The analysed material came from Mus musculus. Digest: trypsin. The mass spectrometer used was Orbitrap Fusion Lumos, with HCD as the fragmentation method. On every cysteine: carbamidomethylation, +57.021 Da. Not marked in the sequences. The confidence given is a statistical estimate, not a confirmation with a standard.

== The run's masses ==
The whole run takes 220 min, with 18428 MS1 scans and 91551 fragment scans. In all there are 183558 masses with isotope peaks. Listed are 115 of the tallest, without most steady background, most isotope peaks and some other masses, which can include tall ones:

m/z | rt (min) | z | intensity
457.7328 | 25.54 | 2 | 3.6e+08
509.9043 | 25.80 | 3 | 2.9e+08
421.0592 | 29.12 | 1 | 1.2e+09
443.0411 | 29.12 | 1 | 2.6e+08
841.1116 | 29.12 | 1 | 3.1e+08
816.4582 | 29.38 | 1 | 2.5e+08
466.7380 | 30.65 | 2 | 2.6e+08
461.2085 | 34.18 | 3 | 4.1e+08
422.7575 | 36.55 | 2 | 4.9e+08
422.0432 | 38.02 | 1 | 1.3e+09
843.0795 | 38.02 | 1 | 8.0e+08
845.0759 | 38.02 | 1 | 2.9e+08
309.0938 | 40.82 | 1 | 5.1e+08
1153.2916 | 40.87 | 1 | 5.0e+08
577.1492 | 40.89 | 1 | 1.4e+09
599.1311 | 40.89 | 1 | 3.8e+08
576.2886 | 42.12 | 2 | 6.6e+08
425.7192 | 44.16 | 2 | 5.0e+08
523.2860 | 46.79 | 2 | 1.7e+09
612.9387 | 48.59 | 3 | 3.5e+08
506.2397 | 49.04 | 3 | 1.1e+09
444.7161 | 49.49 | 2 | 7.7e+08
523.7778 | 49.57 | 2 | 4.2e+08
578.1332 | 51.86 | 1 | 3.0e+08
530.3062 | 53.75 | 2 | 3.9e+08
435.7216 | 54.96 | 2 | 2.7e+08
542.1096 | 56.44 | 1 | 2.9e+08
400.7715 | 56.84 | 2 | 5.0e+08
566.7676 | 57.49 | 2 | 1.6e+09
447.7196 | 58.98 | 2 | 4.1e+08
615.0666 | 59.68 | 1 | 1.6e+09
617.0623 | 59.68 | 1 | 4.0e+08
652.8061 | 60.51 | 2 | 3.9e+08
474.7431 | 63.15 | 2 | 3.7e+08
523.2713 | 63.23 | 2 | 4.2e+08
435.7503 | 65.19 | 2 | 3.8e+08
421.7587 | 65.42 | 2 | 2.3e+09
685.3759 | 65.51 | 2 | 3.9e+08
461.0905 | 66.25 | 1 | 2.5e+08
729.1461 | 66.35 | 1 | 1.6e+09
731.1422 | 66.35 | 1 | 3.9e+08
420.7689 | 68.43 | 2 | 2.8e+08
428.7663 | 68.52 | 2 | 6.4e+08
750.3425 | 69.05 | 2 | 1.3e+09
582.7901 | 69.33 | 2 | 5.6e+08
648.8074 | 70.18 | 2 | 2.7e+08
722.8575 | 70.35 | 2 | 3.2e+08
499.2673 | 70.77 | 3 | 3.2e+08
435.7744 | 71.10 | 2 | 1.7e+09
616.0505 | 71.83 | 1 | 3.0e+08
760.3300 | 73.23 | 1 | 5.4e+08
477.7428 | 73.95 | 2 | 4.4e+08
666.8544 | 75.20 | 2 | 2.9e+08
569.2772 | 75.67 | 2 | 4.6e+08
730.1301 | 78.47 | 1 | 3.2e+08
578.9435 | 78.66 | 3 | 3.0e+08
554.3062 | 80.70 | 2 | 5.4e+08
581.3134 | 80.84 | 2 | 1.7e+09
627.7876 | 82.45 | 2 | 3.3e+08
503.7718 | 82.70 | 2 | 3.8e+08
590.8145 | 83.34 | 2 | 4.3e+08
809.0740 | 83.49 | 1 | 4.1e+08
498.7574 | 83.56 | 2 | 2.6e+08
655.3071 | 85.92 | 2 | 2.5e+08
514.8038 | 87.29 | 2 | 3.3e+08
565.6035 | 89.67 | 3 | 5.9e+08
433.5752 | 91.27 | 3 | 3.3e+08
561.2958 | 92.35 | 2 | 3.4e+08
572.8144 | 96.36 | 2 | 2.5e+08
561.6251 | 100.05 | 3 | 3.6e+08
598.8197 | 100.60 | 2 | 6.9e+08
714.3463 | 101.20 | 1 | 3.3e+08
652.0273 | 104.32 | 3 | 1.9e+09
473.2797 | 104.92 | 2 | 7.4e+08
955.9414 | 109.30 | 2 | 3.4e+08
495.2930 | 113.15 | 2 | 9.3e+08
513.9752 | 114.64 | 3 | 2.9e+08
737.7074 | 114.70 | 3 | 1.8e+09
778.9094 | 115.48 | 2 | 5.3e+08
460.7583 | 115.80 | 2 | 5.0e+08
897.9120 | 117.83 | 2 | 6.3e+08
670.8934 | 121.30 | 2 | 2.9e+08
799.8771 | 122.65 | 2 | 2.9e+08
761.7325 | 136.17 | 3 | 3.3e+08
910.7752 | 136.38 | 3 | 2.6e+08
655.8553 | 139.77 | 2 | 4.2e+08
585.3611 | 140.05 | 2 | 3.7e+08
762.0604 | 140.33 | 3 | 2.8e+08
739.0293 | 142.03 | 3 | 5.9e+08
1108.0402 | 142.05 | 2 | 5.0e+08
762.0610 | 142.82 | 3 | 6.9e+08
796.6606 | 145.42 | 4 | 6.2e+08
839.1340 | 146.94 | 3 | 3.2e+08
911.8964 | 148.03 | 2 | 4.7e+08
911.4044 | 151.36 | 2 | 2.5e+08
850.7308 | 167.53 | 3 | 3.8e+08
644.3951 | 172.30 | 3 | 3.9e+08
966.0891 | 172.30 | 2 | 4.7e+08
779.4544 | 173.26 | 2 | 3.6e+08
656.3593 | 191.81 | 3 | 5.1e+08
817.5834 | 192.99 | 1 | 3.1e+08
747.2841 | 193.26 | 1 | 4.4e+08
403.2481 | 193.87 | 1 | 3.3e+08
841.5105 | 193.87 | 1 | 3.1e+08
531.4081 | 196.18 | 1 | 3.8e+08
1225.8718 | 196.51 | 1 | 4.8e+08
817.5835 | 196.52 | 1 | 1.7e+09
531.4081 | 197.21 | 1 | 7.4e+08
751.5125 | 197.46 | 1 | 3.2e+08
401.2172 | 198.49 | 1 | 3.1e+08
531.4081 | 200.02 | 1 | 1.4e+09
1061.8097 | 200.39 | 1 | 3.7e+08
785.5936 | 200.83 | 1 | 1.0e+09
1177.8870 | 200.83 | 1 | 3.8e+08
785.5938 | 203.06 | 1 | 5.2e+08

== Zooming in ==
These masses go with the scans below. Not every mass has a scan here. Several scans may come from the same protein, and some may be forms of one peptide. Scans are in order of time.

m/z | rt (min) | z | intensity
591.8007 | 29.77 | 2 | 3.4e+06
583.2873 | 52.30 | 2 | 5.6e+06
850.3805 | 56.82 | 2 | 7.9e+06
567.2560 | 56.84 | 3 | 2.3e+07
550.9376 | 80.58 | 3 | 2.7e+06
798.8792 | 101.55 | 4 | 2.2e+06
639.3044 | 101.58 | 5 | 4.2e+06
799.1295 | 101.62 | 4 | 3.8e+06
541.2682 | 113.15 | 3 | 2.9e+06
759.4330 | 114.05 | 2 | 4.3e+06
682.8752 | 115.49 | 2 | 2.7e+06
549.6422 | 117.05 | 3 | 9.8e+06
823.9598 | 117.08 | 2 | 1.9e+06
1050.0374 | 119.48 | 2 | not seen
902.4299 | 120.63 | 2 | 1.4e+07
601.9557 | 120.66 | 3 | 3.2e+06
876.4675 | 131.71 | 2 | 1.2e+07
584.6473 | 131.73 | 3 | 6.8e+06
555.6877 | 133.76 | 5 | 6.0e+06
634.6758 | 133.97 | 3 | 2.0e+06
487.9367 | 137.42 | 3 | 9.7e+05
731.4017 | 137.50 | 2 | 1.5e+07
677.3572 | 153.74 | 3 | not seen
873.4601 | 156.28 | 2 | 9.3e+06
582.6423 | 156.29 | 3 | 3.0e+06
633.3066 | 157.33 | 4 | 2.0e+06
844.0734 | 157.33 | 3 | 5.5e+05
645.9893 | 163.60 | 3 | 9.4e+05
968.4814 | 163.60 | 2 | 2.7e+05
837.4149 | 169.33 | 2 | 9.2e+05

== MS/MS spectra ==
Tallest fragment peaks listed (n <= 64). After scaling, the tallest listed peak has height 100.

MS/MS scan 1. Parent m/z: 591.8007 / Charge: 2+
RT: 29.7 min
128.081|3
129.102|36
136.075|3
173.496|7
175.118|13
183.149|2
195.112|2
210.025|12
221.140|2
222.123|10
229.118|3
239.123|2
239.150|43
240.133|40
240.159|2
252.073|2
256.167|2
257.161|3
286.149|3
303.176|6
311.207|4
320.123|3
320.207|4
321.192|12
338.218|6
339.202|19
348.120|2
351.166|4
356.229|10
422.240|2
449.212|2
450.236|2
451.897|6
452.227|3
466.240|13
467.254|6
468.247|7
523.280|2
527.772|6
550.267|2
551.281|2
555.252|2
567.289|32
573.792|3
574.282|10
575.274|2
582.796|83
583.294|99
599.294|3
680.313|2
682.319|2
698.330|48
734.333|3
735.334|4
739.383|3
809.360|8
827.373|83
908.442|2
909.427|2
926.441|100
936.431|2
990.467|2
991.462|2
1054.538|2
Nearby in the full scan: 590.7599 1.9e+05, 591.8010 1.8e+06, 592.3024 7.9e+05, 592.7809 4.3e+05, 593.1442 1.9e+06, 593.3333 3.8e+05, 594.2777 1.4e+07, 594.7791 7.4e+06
Annotated peaks:
ion	m/z
y(1) +R	175.118
y(2) +Q	303.176
y(3) +Y	466.240
y(4) +T	567.289
y(5) +M	698.330
y(6) +E	827.373
y(7) +V	926.441
y(8) +K	1054.538
y(8)++	527.772
b(2) +QK	257.161
b(3) +V	356.229
y(2)-NH3	286.149
y(3)-NH3	449.212
y(4)-NH3	550.267
y(5)-H2O	680.313
y(6)-H2O	809.360
b(2)-H2O	239.150
b(2)-NH3	240.133
b(3)-H2O	338.218
b(3)-NH3	339.202
b(4)-NH3	468.247
b(8)-H2O	990.467
b(8)-NH3	991.462
p-H2O++	582.796
internal VE	229.118
Y immonium	136.075
p-H2O++ iso1	583.294
Sequence: QKVEMTYQR [secure]
Source protein: UMP-CMP kinase 2, mitochondrial (Cmpk2, Q3U5Q7)

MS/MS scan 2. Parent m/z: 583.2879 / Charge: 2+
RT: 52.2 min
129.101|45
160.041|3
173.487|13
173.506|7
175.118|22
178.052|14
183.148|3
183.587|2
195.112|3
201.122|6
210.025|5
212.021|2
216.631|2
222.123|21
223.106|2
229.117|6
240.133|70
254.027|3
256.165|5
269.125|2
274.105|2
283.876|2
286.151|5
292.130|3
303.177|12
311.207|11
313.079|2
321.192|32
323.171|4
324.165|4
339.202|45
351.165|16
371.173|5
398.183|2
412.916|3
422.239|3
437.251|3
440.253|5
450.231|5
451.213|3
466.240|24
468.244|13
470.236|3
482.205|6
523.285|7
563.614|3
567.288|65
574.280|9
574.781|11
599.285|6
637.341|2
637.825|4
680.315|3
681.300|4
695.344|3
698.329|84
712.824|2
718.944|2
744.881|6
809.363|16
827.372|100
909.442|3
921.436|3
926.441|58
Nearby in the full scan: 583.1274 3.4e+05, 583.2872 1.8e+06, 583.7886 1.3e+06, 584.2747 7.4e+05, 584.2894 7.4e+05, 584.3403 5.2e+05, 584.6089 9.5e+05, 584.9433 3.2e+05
Against scan 1, this peptide measures about 17.03 Da lighter. The peaks in common include that scan's y(1), y(2), y(3), y(4), y(5), y(6) and y(7). Moved by the same mass: scan 1's b(2) to 240.133, b(3) to 339.202.
Annotated peaks:
ion	m/z
y(1) +R	175.118
y(2) +Q	303.177
y(3) +Y	466.240
y(4) +T	567.288
y(5) +M	698.329
y(6) +E	827.372
y(7) +V	926.441
b(2) +[-17.0265]-QK	240.133
b(3) +V	339.202
b(4) +E	468.244
b(5) +M	599.285
y(2)-NH3	286.151
y(5)-H2O	680.315
y(5)-NH3	681.300
y(6)-H2O	809.363
b(2)-H2O	222.123
b(2)-NH3	223.106
b(3)-H2O	321.192
b(4)-H2O	450.231
b(4)-NH3	451.213
a(3)	311.207
a(4)	440.253
p-H2O++	574.280
internal VE-CO	201.122
internal VE	229.117
internal YQ	292.130
p-H2O++ iso1	574.781
Sequence: [-17.0265]-QKVEMTYQR [secure]
Source protein: UMP-CMP kinase 2, mitochondrial (Cmpk2, Q3U5Q7)

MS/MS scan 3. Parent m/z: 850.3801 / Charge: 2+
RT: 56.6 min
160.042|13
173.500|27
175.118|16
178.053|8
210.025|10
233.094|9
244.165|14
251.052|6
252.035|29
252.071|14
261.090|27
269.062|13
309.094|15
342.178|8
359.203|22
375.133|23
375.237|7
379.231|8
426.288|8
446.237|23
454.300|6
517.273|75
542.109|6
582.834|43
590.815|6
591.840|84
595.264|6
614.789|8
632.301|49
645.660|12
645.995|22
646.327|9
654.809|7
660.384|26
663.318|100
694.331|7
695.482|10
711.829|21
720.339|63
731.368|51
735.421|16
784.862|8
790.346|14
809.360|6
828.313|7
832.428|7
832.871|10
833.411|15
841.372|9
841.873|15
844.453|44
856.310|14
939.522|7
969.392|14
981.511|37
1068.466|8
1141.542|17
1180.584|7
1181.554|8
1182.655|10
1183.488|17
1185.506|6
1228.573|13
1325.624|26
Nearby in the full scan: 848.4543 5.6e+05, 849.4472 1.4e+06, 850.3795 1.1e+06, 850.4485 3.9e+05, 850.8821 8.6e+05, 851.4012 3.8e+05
Annotated peaks:
ion	m/z
y(1) +R	175.118
y(3) +PS	359.203
y(4) +S	446.237
y(5) +A	517.273
y(6) +D	632.301
y(7) +V	731.368
y(8) +L	844.453
y(9) +H	981.511
y(10) +C	1141.542
y(11) +S	1228.573
y(11)++	614.789
y(12) +P	1325.624
y(12)++	663.318
y(13)++ +N	720.339
y(14)++ +E	784.862
b(2) +ME	261.090
b(3) +N	375.133
b(7)	856.310
b(8) +L	969.392
b(9) +V	1068.466
b(10) +D	1183.488
y(3)-NH3	342.178
y(12)-NH3++	654.809
y(13)-NH3++	711.829
a(2)	233.094
a(7)	828.313
p-H2O++	841.372
p-NH3++	841.873
internal PSCHL	595.264
internal PSCHLV	694.331
Sequence: MENPSCHLVDASPSR [secure]
Source protein: UMP-CMP kinase 2, mitochondrial (Cmpk2, Q3U5Q7)

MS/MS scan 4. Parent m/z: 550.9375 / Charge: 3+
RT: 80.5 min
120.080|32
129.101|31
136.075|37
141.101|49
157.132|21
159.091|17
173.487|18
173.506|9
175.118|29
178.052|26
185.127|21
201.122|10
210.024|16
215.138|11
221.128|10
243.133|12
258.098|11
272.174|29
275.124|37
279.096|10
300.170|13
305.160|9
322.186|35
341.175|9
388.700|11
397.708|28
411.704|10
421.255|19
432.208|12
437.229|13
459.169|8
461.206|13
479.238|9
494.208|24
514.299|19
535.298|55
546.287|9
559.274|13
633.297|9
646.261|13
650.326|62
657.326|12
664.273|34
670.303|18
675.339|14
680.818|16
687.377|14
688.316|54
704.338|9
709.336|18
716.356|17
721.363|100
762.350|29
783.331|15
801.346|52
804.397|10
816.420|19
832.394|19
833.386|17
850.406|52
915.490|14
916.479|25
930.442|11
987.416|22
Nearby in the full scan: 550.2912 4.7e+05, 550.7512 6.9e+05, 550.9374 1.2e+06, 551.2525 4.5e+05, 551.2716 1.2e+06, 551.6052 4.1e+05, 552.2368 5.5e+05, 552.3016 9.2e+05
Annotated peaks:
ion	m/z
y(1) +R	175.118
y(2) +F	322.186
y(3) +V	421.255
y(4) +N	535.298
y(5) +N[+0.9840]	650.326
y(6) +A	721.363
y(7) +E	850.406
b(5)	559.274
b(6) +E	688.316
b(8) +LE	930.442
y(2)-NH3	305.160
y(5)-NH3	633.297
y(6)-NH3	704.338
y(7)-H2O	832.394
y(7)-NH3	833.386
b(6)-H2O	670.303
internal EEAE	459.169
F immonium	120.080
Sequence: TKEEAELEAN[+0.9840]NVFR [probable]
Source protein: UMP-CMP kinase 2, mitochondrial (Cmpk2, Q3U5Q7)

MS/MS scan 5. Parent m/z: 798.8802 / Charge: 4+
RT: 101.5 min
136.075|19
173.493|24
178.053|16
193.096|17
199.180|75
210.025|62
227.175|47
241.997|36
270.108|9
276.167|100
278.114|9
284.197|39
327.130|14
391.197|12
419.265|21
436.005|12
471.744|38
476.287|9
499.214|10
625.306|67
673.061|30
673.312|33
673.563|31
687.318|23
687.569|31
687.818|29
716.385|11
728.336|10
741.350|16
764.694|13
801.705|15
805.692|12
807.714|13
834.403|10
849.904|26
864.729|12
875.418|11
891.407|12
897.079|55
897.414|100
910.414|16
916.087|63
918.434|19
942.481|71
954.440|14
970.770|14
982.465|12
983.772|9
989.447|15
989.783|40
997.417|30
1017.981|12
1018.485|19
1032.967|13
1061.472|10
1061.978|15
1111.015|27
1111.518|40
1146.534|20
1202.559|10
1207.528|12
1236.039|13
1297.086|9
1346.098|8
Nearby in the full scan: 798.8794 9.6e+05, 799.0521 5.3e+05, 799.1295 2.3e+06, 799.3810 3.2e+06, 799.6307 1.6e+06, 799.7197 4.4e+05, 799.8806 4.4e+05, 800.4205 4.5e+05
Annotated peaks:
ion	m/z
y(2) +TR	276.167
y(3) +D	391.197
y(5) +HP	625.306
y(8) +PCD	997.417
y(8)++	499.214
y(15)++	918.434
y(16)++ +Q	982.465
y(17)++ +A	1017.981
y(19)++ +GE	1111.015
y(20)++ +A	1146.534
y(20)+++	764.694
y(23)+++ +GDQ	864.729
y(24)+++ +P	897.079
y(25)+++ +G	916.087
y(27)+++ +GY	989.447
b(2) +LL	227.175
b(3) +G	284.197
b(17)++	849.904
a(2)	199.180
internal PGD	270.108
internal GYG	278.114
internal GPGD	327.130
Y immonium	136.075
y(24)+++ iso1	897.414
y(27)+++ iso1	989.783
y(17)++ iso1	1018.485
y(19)++ iso1	1111.518
Sequence: LLGYGPGDQAGEAQHGFLLRDPCDHPDTR [secure]
Source protein: UMP-CMP kinase 2, mitochondrial (Cmpk2, Q3U5Q7)

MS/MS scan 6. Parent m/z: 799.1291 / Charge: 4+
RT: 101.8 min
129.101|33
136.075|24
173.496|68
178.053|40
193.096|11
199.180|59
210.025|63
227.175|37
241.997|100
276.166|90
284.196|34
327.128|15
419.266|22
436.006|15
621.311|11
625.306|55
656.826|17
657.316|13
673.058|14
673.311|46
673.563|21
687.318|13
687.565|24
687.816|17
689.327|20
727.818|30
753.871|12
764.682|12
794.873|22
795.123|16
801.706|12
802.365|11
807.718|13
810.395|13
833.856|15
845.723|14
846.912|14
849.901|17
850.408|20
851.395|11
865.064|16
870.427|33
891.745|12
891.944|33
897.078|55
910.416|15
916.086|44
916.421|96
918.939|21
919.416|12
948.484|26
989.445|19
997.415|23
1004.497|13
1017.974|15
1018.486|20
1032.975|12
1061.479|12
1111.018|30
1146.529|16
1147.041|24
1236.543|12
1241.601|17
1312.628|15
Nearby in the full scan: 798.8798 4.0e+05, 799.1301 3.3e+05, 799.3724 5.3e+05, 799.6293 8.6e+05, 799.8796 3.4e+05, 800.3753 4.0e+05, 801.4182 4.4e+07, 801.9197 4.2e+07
Annotated peaks:
ion	m/z
y(2) +TR	276.166
y(5) +HPD	625.306
y(8) +PCD	997.415
y(17)++	1017.974
y(19)++ +GE	1111.018
y(20)++ +A	1146.529
y(20)+++	764.682
y(22)+++ +DQ	845.723
y(24)+++ +PG	897.078
y(25)+++ +G	916.086
y(27)+++ +GY	989.445
b(2) +LL	227.175
b(3) +G	284.196
b(17)++	849.901
a(2)	199.180
internal GPGD	327.128
Y immonium	136.075
b(17)++ iso1	850.408
y(25)+++ iso1	916.421
y(20)++ iso1	1147.041
Sequence: LLGYGPGDQAGEAQHGFLLRDPCDHPDTR via the M+1 peak [probable]
Source protein: UMP-CMP kinase 2, mitochondrial (Cmpk2, Q3U5Q7)

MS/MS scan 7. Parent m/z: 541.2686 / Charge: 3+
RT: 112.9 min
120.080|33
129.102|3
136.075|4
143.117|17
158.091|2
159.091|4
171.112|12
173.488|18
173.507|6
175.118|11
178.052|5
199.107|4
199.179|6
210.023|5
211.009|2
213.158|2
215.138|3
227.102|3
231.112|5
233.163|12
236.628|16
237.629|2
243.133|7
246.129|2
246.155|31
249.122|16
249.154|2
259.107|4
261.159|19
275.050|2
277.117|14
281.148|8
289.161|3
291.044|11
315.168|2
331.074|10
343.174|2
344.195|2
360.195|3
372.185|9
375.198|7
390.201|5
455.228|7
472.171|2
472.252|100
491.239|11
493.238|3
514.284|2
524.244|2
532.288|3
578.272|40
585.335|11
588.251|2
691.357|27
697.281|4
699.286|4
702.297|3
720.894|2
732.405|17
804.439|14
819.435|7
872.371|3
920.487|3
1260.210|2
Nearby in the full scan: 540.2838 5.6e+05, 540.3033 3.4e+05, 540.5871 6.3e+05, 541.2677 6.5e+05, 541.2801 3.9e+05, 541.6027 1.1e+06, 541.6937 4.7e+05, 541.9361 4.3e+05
Annotated peaks:
ion	m/z
y(1) +R	175.118
y(2) +A	246.155
y(3) +E	375.198
y(4) +P	472.252
y(4)++	236.628
y(5) +I	585.335
y(6) +F	732.405
y(7) +S	819.435
y(8) +T	920.487
b(2) +AV	171.112
y(1)-NH3	158.091
y(4)-NH3	455.228
b(8)-H2O	872.371
a(2)	143.117
internal PE-CO	199.107
internal VL	213.158
internal LE-CO	215.138
internal PE	227.102
internal FI-CO	233.163
internal LE	243.133
internal FI	261.159
F immonium	120.080
Sequence: AVLEECTSFIPEAR [secure]
Source protein: UMP-CMP kinase 2, mitochondrial (Cmpk2, Q3U5Q7)

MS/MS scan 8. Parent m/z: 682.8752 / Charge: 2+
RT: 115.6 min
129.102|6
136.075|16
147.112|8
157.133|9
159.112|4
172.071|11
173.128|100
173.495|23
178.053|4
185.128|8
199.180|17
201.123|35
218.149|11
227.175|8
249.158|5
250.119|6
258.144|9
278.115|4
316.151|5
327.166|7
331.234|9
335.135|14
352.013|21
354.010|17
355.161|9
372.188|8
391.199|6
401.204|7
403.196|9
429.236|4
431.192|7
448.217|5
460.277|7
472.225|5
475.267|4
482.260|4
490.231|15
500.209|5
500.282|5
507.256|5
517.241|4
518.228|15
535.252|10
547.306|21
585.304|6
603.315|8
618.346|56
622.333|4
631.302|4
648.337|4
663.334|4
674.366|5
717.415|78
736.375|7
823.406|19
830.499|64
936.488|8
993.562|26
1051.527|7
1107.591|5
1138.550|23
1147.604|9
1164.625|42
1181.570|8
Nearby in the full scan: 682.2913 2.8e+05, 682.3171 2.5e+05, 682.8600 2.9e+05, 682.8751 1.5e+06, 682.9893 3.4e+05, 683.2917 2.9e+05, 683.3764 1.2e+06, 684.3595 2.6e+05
Annotated peaks:
ion	m/z
y(1) +K	147.112
y(2) +A	218.149
y(3) +I	331.234
y(4) +E	460.277
y(5) +S	547.306
y(6) +A	618.346
y(7) +V	717.415
y(8) +L	830.499
y(9) +Y	993.562
y(10) +N	1107.591
y(11) +G	1164.625
b(2) +SL	201.123
b(3) +G	258.144
b(4) +N	372.188
b(5) +Y	535.252
b(6) +L	648.337
b(11)	1147.604
y(1)-H2O	129.102
b(4)-NH3	355.161
b(5)-H2O	517.241
b(5)-NH3	518.228
b(6)-NH3	631.302
a(2)	173.128
a(5)	507.256
p-NH3++	674.366
internal IA-CO	157.133
internal GN	172.071
internal IA	185.128
internal NY-CO	250.119
internal NY	278.115
internal GNY	335.135
internal NYL	391.199
internal ASEI	401.204
internal LGNY	448.217
Y immonium	136.075
Sequence: SLGNYLVASEIAK [secure]
Source protein: UMP-CMP kinase 2, mitochondrial (Cmpk2, Q3U5Q7)

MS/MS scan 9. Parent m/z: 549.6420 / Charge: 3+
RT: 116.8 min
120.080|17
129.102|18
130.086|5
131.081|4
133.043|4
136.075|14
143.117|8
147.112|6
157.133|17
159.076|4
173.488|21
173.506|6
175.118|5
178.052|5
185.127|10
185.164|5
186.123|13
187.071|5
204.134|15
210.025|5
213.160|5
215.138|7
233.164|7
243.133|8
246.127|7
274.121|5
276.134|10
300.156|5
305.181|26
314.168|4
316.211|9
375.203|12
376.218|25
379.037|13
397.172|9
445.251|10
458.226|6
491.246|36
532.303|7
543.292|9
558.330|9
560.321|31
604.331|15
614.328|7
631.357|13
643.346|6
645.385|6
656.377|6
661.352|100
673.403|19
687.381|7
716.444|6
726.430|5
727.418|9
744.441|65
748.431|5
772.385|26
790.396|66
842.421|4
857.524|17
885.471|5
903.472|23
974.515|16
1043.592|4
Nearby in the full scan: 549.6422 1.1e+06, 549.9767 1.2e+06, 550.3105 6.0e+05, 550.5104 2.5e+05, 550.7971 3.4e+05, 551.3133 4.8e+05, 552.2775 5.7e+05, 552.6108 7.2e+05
Annotated peaks:
ion	m/z
y(1) +K	147.112
y(2) +G	204.134
y(3) +T	305.181
y(4) +A	376.218
y(5) +D	491.246
y(5)++	246.127
y(6) +L	604.331
y(7) +G	661.352
y(8) +E	790.396
y(9) +I	903.472
y(10) +A	974.515
b(2) +GK	186.123
b(5) +FQV	560.321
b(6) +I	673.403
b(7) +A	744.441
b(8) +I	857.524
b(10) +EG	1043.592
y(1)-H2O	129.102
y(1)-NH3	130.086
y(7)-H2O	643.346
y(8)-H2O	772.385
y(9)-H2O	885.471
b(5)-NH3	543.292
b(6)-NH3	656.377
b(7)-H2O	726.430
b(7)-NH3	727.418
a(7)	716.444
internal TG-CO	131.081
internal IA-CO	157.133
internal TG	159.076
internal IA	185.127
internal VI-CO	185.164
internal EG	187.071
internal VI	213.160
internal IE-CO	215.138
internal IE	243.133
internal FQ	276.134
internal IEG	300.156
internal AIE	314.168
internal FQV	375.203
F immonium	120.080
Sequence: GKFQVIAIEGLDATGK [secure]
Source protein: UMP-CMP kinase 2, mitochondrial (Cmpk2, Q3U5Q7)

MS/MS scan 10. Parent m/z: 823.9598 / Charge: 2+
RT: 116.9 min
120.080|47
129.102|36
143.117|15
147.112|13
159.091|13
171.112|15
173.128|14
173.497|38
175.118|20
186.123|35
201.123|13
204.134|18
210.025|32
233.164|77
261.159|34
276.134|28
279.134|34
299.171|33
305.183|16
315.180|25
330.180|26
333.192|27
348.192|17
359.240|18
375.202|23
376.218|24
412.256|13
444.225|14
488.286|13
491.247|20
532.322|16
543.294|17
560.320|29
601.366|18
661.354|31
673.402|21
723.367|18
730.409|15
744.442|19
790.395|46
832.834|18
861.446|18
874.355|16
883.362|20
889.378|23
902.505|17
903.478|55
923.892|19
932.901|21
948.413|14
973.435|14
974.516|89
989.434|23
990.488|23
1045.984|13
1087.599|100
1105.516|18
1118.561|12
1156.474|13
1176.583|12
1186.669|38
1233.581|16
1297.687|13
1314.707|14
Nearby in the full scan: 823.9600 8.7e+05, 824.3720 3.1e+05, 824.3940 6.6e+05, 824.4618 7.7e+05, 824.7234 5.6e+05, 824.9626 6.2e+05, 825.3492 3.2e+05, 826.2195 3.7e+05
The same neutral mass as scan 9, in a different charge state and at about the same time. Shared peaks include scan 9's y(2), y(3), y(4), y(5), y(7), y(8), y(9) and y(10).
Annotated peaks:
ion	m/z
y(1) +K	147.112
y(2) +G	204.134
y(3) +T	305.183
y(4) +A	376.218
y(5) +D	491.247
y(7) +GL	661.354
y(8) +E	790.395
y(9) +I	903.478
y(10) +A	974.516
y(11) +I	1087.599
y(12) +V	1186.669
b(2) +GK	186.123
b(3) +F	333.192
b(5) +QV	560.320
b(6) +I	673.402
b(7) +A	744.442
y(1)-H2O	129.102
y(13)-NH3	1297.687
b(3)-H2O	315.180
b(4)-NH3	444.225
b(5)-NH3	543.294
a(5)	532.322
internal GL-CO	143.117
internal GL	171.112
internal FQ	276.134
internal FQV	375.202
internal QVIA	412.256
internal FQVI	488.286
F immonium	120.080
Sequence: GKFQVIAIEGLDATGK [secure]
Source protein: UMP-CMP kinase 2, mitochondrial (Cmpk2, Q3U5Q7)

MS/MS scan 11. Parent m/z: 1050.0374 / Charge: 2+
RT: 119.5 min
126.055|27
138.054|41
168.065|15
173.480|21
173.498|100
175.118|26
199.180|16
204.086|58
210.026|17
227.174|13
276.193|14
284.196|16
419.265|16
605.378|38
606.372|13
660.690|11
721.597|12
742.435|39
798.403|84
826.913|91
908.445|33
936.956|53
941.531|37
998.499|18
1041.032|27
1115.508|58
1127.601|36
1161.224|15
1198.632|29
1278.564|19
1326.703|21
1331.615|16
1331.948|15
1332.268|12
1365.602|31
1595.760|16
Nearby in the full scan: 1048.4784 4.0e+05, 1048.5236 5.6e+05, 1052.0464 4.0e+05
Annotated peaks:
ion	m/z
y(1) +R	175.118
y(5)	605.378
y(6) +H	742.435
y(8) +AQ	941.531
y(10) +GE	1127.601
y(11) +A	1198.632
y(12) +Q	1326.703
y(15)++ +PGD	798.403
y(16)++ +G	826.913
y(17)++ +Y	908.445
y(18)++ +G	936.956
b(2) +LL	227.174
b(3) +G	284.196
a(2)	199.180
p-H2O++	1041.032
Sequence: LLGYGPGDQAGEAQHGFLLR [secure]
Source protein: UMP-CMP kinase 2, mitochondrial (Cmpk2, Q3U5Q7)

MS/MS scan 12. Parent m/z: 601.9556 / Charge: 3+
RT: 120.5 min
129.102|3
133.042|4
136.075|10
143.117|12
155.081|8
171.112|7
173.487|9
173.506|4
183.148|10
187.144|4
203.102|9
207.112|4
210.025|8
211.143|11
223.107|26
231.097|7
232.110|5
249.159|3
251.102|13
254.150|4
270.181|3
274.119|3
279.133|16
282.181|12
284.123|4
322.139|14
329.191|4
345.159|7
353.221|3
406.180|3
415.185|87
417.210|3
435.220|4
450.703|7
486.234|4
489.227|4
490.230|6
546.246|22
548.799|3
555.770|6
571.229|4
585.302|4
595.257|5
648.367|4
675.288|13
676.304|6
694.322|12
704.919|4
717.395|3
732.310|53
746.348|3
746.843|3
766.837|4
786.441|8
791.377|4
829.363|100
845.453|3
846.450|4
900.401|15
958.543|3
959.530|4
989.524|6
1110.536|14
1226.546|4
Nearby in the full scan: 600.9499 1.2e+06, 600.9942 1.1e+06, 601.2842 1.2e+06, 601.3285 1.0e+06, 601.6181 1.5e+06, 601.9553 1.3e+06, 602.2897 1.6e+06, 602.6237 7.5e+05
Annotated peaks:
ion	m/z
y(3) +GPR	329.191
y(4) +C	489.227
y(5) +G	546.246
y(6) +E	675.288
y(7) +G	732.310
y(8) +P	829.363
y(8)++	415.185
y(9) +A	900.401
y(9)++	450.703
y(11) +PL	1110.536
y(11)++	555.770
b(2) +SY	251.102
b(3) +A	322.139
b(4) +L	435.220
b(5) +C	595.257
b(6) +V	694.322
b(7) +P	791.377
y(8)-H2O++	406.180
b(4)-H2O	417.210
a(2)	223.107
internal PG	155.081
internal PL-CO	183.148
internal PL	211.143
internal PLA	282.181
internal PGE	284.123
internal ALC	345.159
C(cam) immonium	133.042
Y immonium	136.075
Sequence: SYALCVPLAPGEGCGPR [secure]
Source protein: UMP-CMP kinase 2, mitochondrial (Cmpk2, Q3U5Q7)

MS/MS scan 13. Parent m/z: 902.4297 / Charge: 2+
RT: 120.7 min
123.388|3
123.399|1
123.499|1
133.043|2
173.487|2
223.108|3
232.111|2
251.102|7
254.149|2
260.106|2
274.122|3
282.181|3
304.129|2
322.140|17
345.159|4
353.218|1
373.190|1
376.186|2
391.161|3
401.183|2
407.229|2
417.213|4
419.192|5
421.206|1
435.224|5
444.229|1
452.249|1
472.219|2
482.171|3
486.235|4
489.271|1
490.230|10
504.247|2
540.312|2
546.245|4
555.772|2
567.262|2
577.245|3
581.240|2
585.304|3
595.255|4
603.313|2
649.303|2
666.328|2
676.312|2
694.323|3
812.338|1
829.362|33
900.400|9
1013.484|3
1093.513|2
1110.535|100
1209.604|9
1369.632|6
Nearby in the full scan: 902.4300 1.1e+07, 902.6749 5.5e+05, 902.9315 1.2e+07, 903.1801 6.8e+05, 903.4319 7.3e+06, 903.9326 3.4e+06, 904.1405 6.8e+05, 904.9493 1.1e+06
Same neutral mass as scan 12, at another charge and at about the same time. The peaks in common include that scan's b(4), b(5), b(6), y(5), y(8), y(9), y(11) and y(11)++.
Annotated peaks:
ion	m/z
y(5)	546.245
y(8) +PGE	829.362
y(9) +A	900.400
y(10) +L	1013.484
y(11) +P	1110.535
y(11)++	555.772
y(12) +V	1209.604
y(13) +C	1369.632
b(2) +SY	251.102
b(3) +A	322.140
b(4) +L	435.224
b(5) +C	595.255
b(6) +V	694.323
y(8)-NH3	812.338
y(11)-NH3	1093.513
b(3)-H2O	304.129
b(4)-H2O	417.213
b(5)-H2O	577.245
b(6)-H2O	676.312
a(2)	223.108
a(4)	407.229
a(5)	567.262
a(6)	666.328
internal CV-CO	232.111
internal CV	260.106
internal LC	274.122
internal PLA	282.181
internal ALC	345.159
internal LCV	373.190
internal ALCV	444.229
C(cam) immonium	133.043
Sequence: SYALCVPLAPGEGCGPR [secure]
Source protein: UMP-CMP kinase 2, mitochondrial (Cmpk2, Q3U5Q7)

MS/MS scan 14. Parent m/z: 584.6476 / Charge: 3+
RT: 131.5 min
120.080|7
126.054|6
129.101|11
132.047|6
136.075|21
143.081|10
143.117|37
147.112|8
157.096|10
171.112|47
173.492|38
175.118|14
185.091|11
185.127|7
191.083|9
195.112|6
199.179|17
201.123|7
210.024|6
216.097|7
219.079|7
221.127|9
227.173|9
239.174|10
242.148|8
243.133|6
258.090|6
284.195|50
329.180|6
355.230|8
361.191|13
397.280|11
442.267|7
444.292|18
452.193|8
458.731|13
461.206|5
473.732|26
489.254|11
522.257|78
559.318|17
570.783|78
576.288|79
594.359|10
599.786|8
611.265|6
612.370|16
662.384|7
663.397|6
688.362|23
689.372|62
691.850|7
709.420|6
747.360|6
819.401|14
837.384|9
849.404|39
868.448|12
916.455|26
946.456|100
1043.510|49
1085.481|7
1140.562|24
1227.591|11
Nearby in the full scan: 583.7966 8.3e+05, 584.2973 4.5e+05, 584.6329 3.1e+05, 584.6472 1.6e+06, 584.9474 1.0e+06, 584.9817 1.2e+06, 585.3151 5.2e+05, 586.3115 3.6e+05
Annotated peaks:
ion	m/z
y(1) +R	175.118
y(3) +QW	489.254
y(4) +S	576.288
y(5) +I	689.372
y(6) +C	849.404
y(7) +P	946.456
y(7)++	473.732
y(8) +P	1043.510
y(8)++	522.257
y(9) +P	1140.562
y(9)++	570.783
y(10) +S	1227.591
b(2) +AV	171.112
b(3) +L	284.195
b(4) +L	397.280
b(6) +QS	612.370
b(7) +P	709.420
b(6)-H2O	594.359
a(2)	143.117
internal SP-CO	157.096
internal SP	185.091
internal PP	195.112
internal LL-CO	199.179
internal IS	201.123
internal QS	216.097
internal LL	227.173
internal LQ	242.148
internal PC	258.090
internal LQS	329.180
internal LLQS	442.267
internal PPPC	452.193
Sequence: AVLLQSPPPCISQWR [secure]
Source protein: UMP-CMP kinase 2, mitochondrial (Cmpk2, Q3U5Q7)

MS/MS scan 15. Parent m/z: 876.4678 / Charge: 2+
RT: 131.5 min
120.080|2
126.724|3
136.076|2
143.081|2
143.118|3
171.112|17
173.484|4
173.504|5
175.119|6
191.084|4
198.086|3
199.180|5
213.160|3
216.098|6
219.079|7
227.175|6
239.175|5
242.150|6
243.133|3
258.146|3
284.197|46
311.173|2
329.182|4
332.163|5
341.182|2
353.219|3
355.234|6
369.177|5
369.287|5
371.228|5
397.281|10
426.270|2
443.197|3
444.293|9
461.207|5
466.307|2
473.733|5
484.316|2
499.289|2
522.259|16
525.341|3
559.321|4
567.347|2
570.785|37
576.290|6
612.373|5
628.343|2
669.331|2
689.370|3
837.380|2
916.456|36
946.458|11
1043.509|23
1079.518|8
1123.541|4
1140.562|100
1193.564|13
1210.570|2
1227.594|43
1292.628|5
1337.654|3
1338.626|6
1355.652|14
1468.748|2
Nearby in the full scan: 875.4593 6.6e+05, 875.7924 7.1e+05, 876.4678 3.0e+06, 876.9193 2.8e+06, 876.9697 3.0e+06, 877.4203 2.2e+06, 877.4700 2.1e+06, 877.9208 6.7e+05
The same neutral mass as scan 14, at another charge and at about the same time. Shared peaks include that scan's y(5), y(7), y(7)++, y(8), y(8)++, y(9), y(9)++ and y(10).
Annotated peaks:
ion	m/z
y(1) +R	175.119
y(4) +SQW	576.290
y(5) +I	689.370
y(7) +PC	946.458
y(7)++	473.733
y(8) +P	1043.509
y(8)++	522.259
y(9) +P	1140.562
y(9)++	570.785
y(10) +S	1227.594
y(11) +Q	1355.652
y(12) +L	1468.748
b(2) +AV	171.112
b(3) +L	284.197
b(4) +L	397.281
b(5) +Q	525.341
b(6) +S	612.373
y(9)-NH3	1123.541
y(10)-NH3	1210.570
y(11)-H2O	1337.654
y(11)-NH3	1338.626
y(11)-H2O++	669.331
a(2)	143.118
a(4)	369.287
internal QS-H2O	198.086
internal LL-CO	199.180
internal VL	213.160
internal QS	216.098
internal LL	227.175
internal LQ	242.150
internal LQS-H2O	311.173
internal LQS	329.182
internal LLQ	355.234
Sequence: AVLLQSPPPCISQWR [secure]
Source protein: UMP-CMP kinase 2, mitochondrial (Cmpk2, Q3U5Q7)

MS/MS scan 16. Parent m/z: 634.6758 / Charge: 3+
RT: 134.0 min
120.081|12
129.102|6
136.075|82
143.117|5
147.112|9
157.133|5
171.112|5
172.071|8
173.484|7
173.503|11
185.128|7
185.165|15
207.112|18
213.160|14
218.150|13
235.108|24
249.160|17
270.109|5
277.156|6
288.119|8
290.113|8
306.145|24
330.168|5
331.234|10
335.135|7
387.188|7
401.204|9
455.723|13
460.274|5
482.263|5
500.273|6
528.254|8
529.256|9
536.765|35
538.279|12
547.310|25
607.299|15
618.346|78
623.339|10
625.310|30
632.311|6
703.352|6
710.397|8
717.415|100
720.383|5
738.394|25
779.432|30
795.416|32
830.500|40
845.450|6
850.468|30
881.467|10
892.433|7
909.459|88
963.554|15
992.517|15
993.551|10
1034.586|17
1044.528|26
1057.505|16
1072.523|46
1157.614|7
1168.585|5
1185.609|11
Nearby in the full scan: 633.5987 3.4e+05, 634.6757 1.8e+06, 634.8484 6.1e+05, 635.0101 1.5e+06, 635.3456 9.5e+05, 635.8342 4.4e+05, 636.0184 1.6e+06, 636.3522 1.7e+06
Relative to scan 8, this peptide measures about 537.27 Da heavier. The peaks in common include scan 8's y(1), y(2), y(3), y(4), y(5), y(6), y(7) and y(8). Moved by the same mass: that scan's b(2) to 738.394 (b(6) here), b(3) to 795.416 (b(7) here), b(4) to 909.459 (b(8) here), b(5) to 1072.523 (b(9) here), b(6) to 1185.609 (b(10) here).
Annotated peaks:
ion	m/z
y(1) +K	147.112
y(2) +A	218.150
y(3) +I	331.234
y(4) +E	460.274
y(5) +S	547.310
y(6) +A	618.346
y(7) +V	717.415
y(8) +L	830.500
b(4)	538.279
b(5) +S	625.310
b(6) +L	738.394
b(7) +G	795.416
b(8) +N	909.459
b(9) +Y	1072.523
b(9)++	536.765
b(10) +L	1185.609
y(1)-H2O	129.102
b(5)-H2O	607.299
b(6)-H2O	720.383
b(8)-NH3	892.433
b(9)-NH3++	528.254
b(10)-NH3	1168.585
a(6)	710.397
a(8)	881.467
a(9)	1044.528
a(10)	1157.614
internal LG-CO	143.117
internal IA-CO	157.133
internal LG	171.112
internal GN	172.071
internal IA	185.128
internal LV-CO	185.165
internal LV	213.160
internal YL-CO	249.160
internal ASE-H2O	270.109
internal YL	277.156
internal ASE	288.119
internal SEI	330.168
internal GNY	335.135
internal VASE	387.188
internal ASEI	401.204
F immonium	120.081
Y immonium	136.075
Sequence: RAFYSLGNYLVASEIAK [secure]
Source protein: UMP-CMP kinase 2, mitochondrial (Cmpk2, Q3U5Q7)

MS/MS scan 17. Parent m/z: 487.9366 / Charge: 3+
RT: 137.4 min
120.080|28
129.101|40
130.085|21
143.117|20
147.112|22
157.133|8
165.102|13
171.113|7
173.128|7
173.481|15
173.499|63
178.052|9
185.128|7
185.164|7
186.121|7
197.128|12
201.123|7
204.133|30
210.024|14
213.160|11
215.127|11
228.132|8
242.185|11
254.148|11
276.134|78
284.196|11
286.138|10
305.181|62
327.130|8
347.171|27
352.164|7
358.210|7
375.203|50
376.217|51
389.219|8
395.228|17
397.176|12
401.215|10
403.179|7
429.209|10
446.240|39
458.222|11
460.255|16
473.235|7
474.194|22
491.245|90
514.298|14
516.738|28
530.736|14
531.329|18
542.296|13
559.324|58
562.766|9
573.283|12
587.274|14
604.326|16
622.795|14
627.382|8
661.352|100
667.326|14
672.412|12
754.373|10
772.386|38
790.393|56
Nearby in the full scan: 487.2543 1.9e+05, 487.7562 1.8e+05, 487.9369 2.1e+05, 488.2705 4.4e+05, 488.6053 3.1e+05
Compared with scan 9, this peptide measures about 185.12 Da lighter. The peaks in common include scan 9's y(1), y(2), y(3), y(4), y(5), y(6), y(7) and y(8). Shifted by that mass: scan 9's b(5) to 375.203 (b(3) here), b(7) to 559.324 (b(5) here), b(8) to 672.412 (b(6) here).
Annotated peaks:
ion	m/z
y(1) +K	147.112
y(2) +G	204.133
y(3) +T	305.181
y(4) +A	376.217
y(5) +D	491.245
y(6) +L	604.326
y(7) +G	661.352
y(8) +E	790.393
b(2) +FQ	276.134
b(3) +V	375.203
b(5) +IA	559.324
b(6) +I	672.412
y(1)-H2O	129.101
y(1)-NH3	130.085
y(2)-H2O	186.121
y(4)-H2O	358.210
y(5)-H2O	473.235
y(8)-H2O	772.386
b(5)-NH3	542.296
a(5)	531.329
internal GL-CO	143.117
internal IA-CO	157.133
internal GL	171.113
internal IA	185.128
internal VI-CO	185.164
internal VI	213.160
internal QV	228.132
internal VIA	284.196
internal GLD	286.138
F immonium	120.080
Sequence: FQVIAIEGLDATGK [secure]
Source protein: UMP-CMP kinase 2, mitochondrial (Cmpk2, Q3U5Q7)

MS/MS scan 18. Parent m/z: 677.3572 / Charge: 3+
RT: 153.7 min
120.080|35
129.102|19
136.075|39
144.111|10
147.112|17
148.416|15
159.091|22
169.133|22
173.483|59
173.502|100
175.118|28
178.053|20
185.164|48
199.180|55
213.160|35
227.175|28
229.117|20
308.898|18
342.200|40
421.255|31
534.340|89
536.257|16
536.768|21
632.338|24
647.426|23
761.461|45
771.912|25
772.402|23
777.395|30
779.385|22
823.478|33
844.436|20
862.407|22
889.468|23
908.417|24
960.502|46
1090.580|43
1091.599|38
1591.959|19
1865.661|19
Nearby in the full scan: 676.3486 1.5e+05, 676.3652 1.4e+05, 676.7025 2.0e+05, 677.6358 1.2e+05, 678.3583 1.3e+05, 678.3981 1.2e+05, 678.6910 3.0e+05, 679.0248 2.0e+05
Annotated peaks:
ion	m/z
y(1) +R	175.118
y(3) +VF	421.255
y(4) +I	534.340
y(5) +I	647.426
y(6) +N	761.461
y(9) +DDV	1090.580
b(2) +VI	213.160
b(3) +E	342.200
a(2)	185.164
F immonium	120.080
Sequence: VIEVGNNDVDDVNIIVFR [probable]
Source protein: BOS complex subunit NOMO1 (Nomo1, Q6GQT9)

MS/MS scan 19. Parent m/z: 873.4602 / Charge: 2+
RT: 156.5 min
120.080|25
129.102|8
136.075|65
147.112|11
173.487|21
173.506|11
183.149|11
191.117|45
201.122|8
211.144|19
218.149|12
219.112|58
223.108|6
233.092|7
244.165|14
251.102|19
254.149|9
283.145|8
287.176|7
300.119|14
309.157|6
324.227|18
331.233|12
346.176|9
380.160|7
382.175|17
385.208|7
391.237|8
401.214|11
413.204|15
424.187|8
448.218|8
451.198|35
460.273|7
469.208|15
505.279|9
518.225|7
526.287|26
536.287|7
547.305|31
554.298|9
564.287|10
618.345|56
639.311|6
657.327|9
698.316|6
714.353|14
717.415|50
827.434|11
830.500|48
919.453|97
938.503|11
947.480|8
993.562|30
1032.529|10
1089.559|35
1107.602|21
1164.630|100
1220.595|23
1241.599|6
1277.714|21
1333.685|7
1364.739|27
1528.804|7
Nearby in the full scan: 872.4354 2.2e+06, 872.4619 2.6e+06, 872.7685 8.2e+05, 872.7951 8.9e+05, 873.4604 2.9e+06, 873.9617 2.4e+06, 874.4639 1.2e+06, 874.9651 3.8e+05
Compared with scan 16, the neutral mass is about 156.10 Da lighter. Shared peaks include scan 16's y(1), y(2), y(3), y(4), y(5), y(6), y(7) and y(8). Moved by the same mass: scan 16's b(4) to 382.175 (b(3) here), b(5) to 469.208 (b(4) here), b(7) to 639.311 (b(6) here).
Annotated peaks:
ion	m/z
y(1) +K	147.112
y(2) +A	218.149
y(3) +I	331.233
y(4) +E	460.273
y(5) +S	547.305
y(6) +A	618.345
y(7) +V	717.415
y(8) +L	830.500
y(9) +Y	993.562
y(10) +N	1107.602
y(10)++	554.298
y(11) +G	1164.630
y(12) +L	1277.714
y(13) +S	1364.739
b(2) +AF	219.112
b(3) +Y	382.175
b(4) +S	469.208
b(6) +LG	639.311
y(1)-H2O	129.102
y(2)-NH3	201.122
b(4)-H2O	451.198
b(5)-H2O	564.287
a(2)	191.117
internal YS-CO	223.108
internal YS-H2O	233.092
internal YS	251.102
internal LGNY	448.218
F immonium	120.080
Y immonium	136.075
Sequence: AFYSLGNYLVASEIAK [secure]
Source protein: UMP-CMP kinase 2, mitochondrial (Cmpk2, Q3U5Q7)

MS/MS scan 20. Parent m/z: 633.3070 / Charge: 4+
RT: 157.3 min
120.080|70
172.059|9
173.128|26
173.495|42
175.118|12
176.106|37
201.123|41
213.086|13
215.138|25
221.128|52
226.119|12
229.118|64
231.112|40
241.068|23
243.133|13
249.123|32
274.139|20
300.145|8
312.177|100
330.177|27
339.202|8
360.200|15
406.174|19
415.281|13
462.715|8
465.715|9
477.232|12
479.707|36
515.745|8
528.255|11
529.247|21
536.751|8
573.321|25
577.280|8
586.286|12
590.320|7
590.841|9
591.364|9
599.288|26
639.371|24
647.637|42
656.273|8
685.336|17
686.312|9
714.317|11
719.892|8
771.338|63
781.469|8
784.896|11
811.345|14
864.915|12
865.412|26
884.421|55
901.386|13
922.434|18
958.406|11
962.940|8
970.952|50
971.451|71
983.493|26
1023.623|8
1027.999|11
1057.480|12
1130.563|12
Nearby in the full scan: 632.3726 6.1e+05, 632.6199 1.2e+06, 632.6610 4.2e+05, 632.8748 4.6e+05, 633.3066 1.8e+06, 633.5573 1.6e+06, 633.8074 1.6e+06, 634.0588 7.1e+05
Annotated peaks:
ion	m/z
y(1) +R	175.118
y(2) +H	312.177
y(4) +TD	528.255
y(5) +A	599.288
y(5)++	300.145
y(6) +D	714.317
y(7) +G	771.338
y(8) +L	884.421
y(9) +V	983.493
y(10) +F	1130.563
y(14)++	784.896
y(15)++ +C	864.915
y(16)++ +D	922.434
y(17)++ +P	970.952
y(17)+++	647.637
y(18)+++ +L	685.336
b(2) +FT	249.123
b(4) +VE	477.232
b(5) +L	590.320
b(2)-H2O	231.112
b(3)-H2O	330.177
a(2)	221.128
internal TV-CO	173.128
internal TV	201.123
internal PD	213.086
internal LT	215.138
internal VE	229.118
internal EL	243.133
F immonium	120.080
y(17)++ iso1	971.451
Sequence: FTVELPDCSLTHFVLGDATDHR [secure]
Source protein: UMP-CMP kinase 2, mitochondrial (Cmpk2, Q3U5Q7)

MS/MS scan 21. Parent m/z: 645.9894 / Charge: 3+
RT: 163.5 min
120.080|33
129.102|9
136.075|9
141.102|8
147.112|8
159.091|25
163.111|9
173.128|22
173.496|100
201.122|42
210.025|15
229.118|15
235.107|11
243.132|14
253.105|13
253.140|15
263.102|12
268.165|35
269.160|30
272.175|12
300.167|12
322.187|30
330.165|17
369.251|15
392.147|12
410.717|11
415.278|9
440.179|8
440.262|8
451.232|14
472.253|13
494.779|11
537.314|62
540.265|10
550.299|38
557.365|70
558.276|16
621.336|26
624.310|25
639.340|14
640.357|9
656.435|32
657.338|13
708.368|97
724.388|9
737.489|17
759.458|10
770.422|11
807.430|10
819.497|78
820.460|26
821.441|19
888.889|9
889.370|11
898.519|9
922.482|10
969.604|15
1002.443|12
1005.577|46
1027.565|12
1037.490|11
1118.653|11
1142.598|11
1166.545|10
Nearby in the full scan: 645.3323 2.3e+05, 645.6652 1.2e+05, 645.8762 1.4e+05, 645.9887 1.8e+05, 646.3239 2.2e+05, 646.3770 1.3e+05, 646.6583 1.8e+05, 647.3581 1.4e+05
Annotated peaks:
ion	m/z
y(2) +FR	322.187
y(3) +E	451.232
y(4) +V	550.299
y(5) +A	621.336
y(6) +S	708.368
y(7) +V	807.430
y(9) +DD	1037.490
y(10) +E	1166.545
b(2) +SL	201.122
b(3) +E	330.165
b(5) +VE	558.276
b(6) +V	657.338
b(7) +L	770.422
b(5)-H2O	540.265
b(6)-H2O	639.340
a(2)	173.128
F immonium	120.080
Sequence: SLEVEVLEDDVSAVEFR [secure]
Source protein: BOS complex subunit NOMO1 (Nomo1, Q6GQT9)
Likely co-fragmented peptide: ATLWYVPLSLK [z=2] - y(1) 147.112, b(4) 472.253, y(5) 557.365, y(6) 656.435, y(7) 819.497, y(8) 1005.577, y(9) 1118.653

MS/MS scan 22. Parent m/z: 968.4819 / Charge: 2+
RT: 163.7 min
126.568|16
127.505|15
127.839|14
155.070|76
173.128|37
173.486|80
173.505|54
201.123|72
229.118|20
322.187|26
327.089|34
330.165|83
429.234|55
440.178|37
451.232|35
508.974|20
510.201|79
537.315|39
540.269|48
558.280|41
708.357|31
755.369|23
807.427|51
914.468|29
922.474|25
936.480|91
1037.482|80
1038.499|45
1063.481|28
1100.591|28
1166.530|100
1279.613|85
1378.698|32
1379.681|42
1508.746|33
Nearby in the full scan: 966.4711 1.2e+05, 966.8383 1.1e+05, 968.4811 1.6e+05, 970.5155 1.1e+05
Same neutral mass as scan 21, in a different charge state and at about the same time. Shared peaks include that scan's b(3), b(5), y(2), y(3), y(6), y(7), y(9) and y(10).
Annotated peaks:
ion	m/z
y(2) +FR	322.187
y(3) +E	451.232
y(6) +SAV	708.357
y(7) +V	807.427
y(8) +D	922.474
y(9) +D	1037.482
y(10) +E	1166.530
y(11) +L	1279.613
y(12) +V	1378.698
b(2) +SL	201.123
b(3) +E	330.165
b(4) +V	429.234
b(5) +E	558.280
b(5)-H2O	540.269
a(2)	173.128
internal EV	229.118
Sequence: SLEVEVLEDDVSAVEFR [secure]
Source protein: BOS complex subunit NOMO1 (Nomo1, Q6GQT9)

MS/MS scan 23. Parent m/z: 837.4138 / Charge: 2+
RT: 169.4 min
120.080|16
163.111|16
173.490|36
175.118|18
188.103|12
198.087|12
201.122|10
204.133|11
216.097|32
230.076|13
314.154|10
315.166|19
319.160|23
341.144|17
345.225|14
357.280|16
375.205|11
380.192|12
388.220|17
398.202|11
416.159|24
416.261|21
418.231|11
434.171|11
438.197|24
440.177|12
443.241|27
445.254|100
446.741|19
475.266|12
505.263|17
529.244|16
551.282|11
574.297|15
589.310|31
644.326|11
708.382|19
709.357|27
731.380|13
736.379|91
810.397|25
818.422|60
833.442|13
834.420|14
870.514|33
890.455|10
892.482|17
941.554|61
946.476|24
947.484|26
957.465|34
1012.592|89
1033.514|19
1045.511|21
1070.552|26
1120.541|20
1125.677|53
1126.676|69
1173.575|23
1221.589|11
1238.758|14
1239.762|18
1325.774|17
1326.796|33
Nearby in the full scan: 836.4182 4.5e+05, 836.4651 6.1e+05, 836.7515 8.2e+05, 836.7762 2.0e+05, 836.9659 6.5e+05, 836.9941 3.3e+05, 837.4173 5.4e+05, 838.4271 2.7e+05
Annotated peaks:
ion	m/z
y(2) +GK	204.133
y(3) +N[+0.9840]	319.160
y(4) +V	418.231
y(5) +S	505.263
y(7) +GF	709.357
y(8) +T	810.397
y(9) +F	957.465
y(10) +L	1070.552
b(3) +GGD	230.076
b(5)-NH3	440.177
F immonium	120.080
Sequence: GGDINFLFTGFSVN[+0.9840]GK [probable]
Source protein: BOS complex subunit NOMO1 (Nomo1, Q6GQT9)

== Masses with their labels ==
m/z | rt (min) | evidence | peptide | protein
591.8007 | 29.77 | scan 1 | QKVEMTYQR | Cmpk2
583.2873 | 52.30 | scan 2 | [-17.0265]-QKVEMTYQR | Cmpk2
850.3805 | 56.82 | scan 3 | MENPSCHLVDASPSR | Cmpk2
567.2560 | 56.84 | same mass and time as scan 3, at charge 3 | MENPSCHLVDASPSR | Cmpk2
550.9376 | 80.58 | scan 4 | TKEEAELEAN[+0.9840]NVFR | Cmpk2
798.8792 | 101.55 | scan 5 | LLGYGPGDQAGEAQHGFLLRDPCDHPDTR | Cmpk2
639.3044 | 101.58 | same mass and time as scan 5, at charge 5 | LLGYGPGDQAGEAQHGFLLRDPCDHPDTR | Cmpk2
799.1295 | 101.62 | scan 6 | LLGYGPGDQAGEAQHGFLLRDPCDHPDTR via the M+1 peak | Cmpk2
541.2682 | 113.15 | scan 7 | AVLEECTSFIPEAR | Cmpk2
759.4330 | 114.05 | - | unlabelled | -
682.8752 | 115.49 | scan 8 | SLGNYLVASEIAK | Cmpk2
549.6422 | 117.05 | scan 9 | GKFQVIAIEGLDATGK | Cmpk2
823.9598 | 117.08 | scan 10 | GKFQVIAIEGLDATGK | Cmpk2
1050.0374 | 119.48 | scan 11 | LLGYGPGDQAGEAQHGFLLR | Cmpk2
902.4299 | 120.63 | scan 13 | SYALCVPLAPGEGCGPR | Cmpk2
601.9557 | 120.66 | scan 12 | SYALCVPLAPGEGCGPR | Cmpk2
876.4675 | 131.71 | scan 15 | AVLLQSPPPCISQWR | Cmpk2
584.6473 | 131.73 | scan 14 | AVLLQSPPPCISQWR | Cmpk2
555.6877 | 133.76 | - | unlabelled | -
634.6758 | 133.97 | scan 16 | RAFYSLGNYLVASEIAK | Cmpk2
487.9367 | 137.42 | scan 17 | FQVIAIEGLDATGK | Cmpk2
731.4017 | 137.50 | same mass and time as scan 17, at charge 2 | FQVIAIEGLDATGK | Cmpk2
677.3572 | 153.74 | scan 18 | VIEVGNNDVDDVNIIVFR | Nomo1
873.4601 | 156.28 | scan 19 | AFYSLGNYLVASEIAK | Cmpk2
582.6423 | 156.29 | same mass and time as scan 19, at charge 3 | AFYSLGNYLVASEIAK | Cmpk2
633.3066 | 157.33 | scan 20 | FTVELPDCSLTHFVLGDATDHR | Cmpk2
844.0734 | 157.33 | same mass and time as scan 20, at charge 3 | FTVELPDCSLTHFVLGDATDHR | Cmpk2
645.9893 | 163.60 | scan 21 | SLEVEVLEDDVSAVEFR | Nomo1
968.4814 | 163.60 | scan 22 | SLEVEVLEDDVSAVEFR | Nomo1
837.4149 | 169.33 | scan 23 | GGDINFLFTGFSVN[+0.9840]GK | Nomo1

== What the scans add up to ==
- Scans 1, 2, 3, 4, 5, 6, 7, 8, 9, 10, 11, 12, 13, 14, 15, 16, 17, 19 and 20: 14 peptides of UMP-CMP kinase 2, mitochondrial (Cmpk2, Q3U5Q7). These scans cover residues 37-58, 72-88, 115-143, 221-234, 250-265, 278-292, 304-320 and 394-431 of its 447 residues.
- Scans 18, 21, 22 and 23: 3 peptides of BOS complex subunit NOMO1 (Nomo1, Q6GQT9). These scans cover residues 111-126, 562-578 and 1027-1044 of its 1214 residues.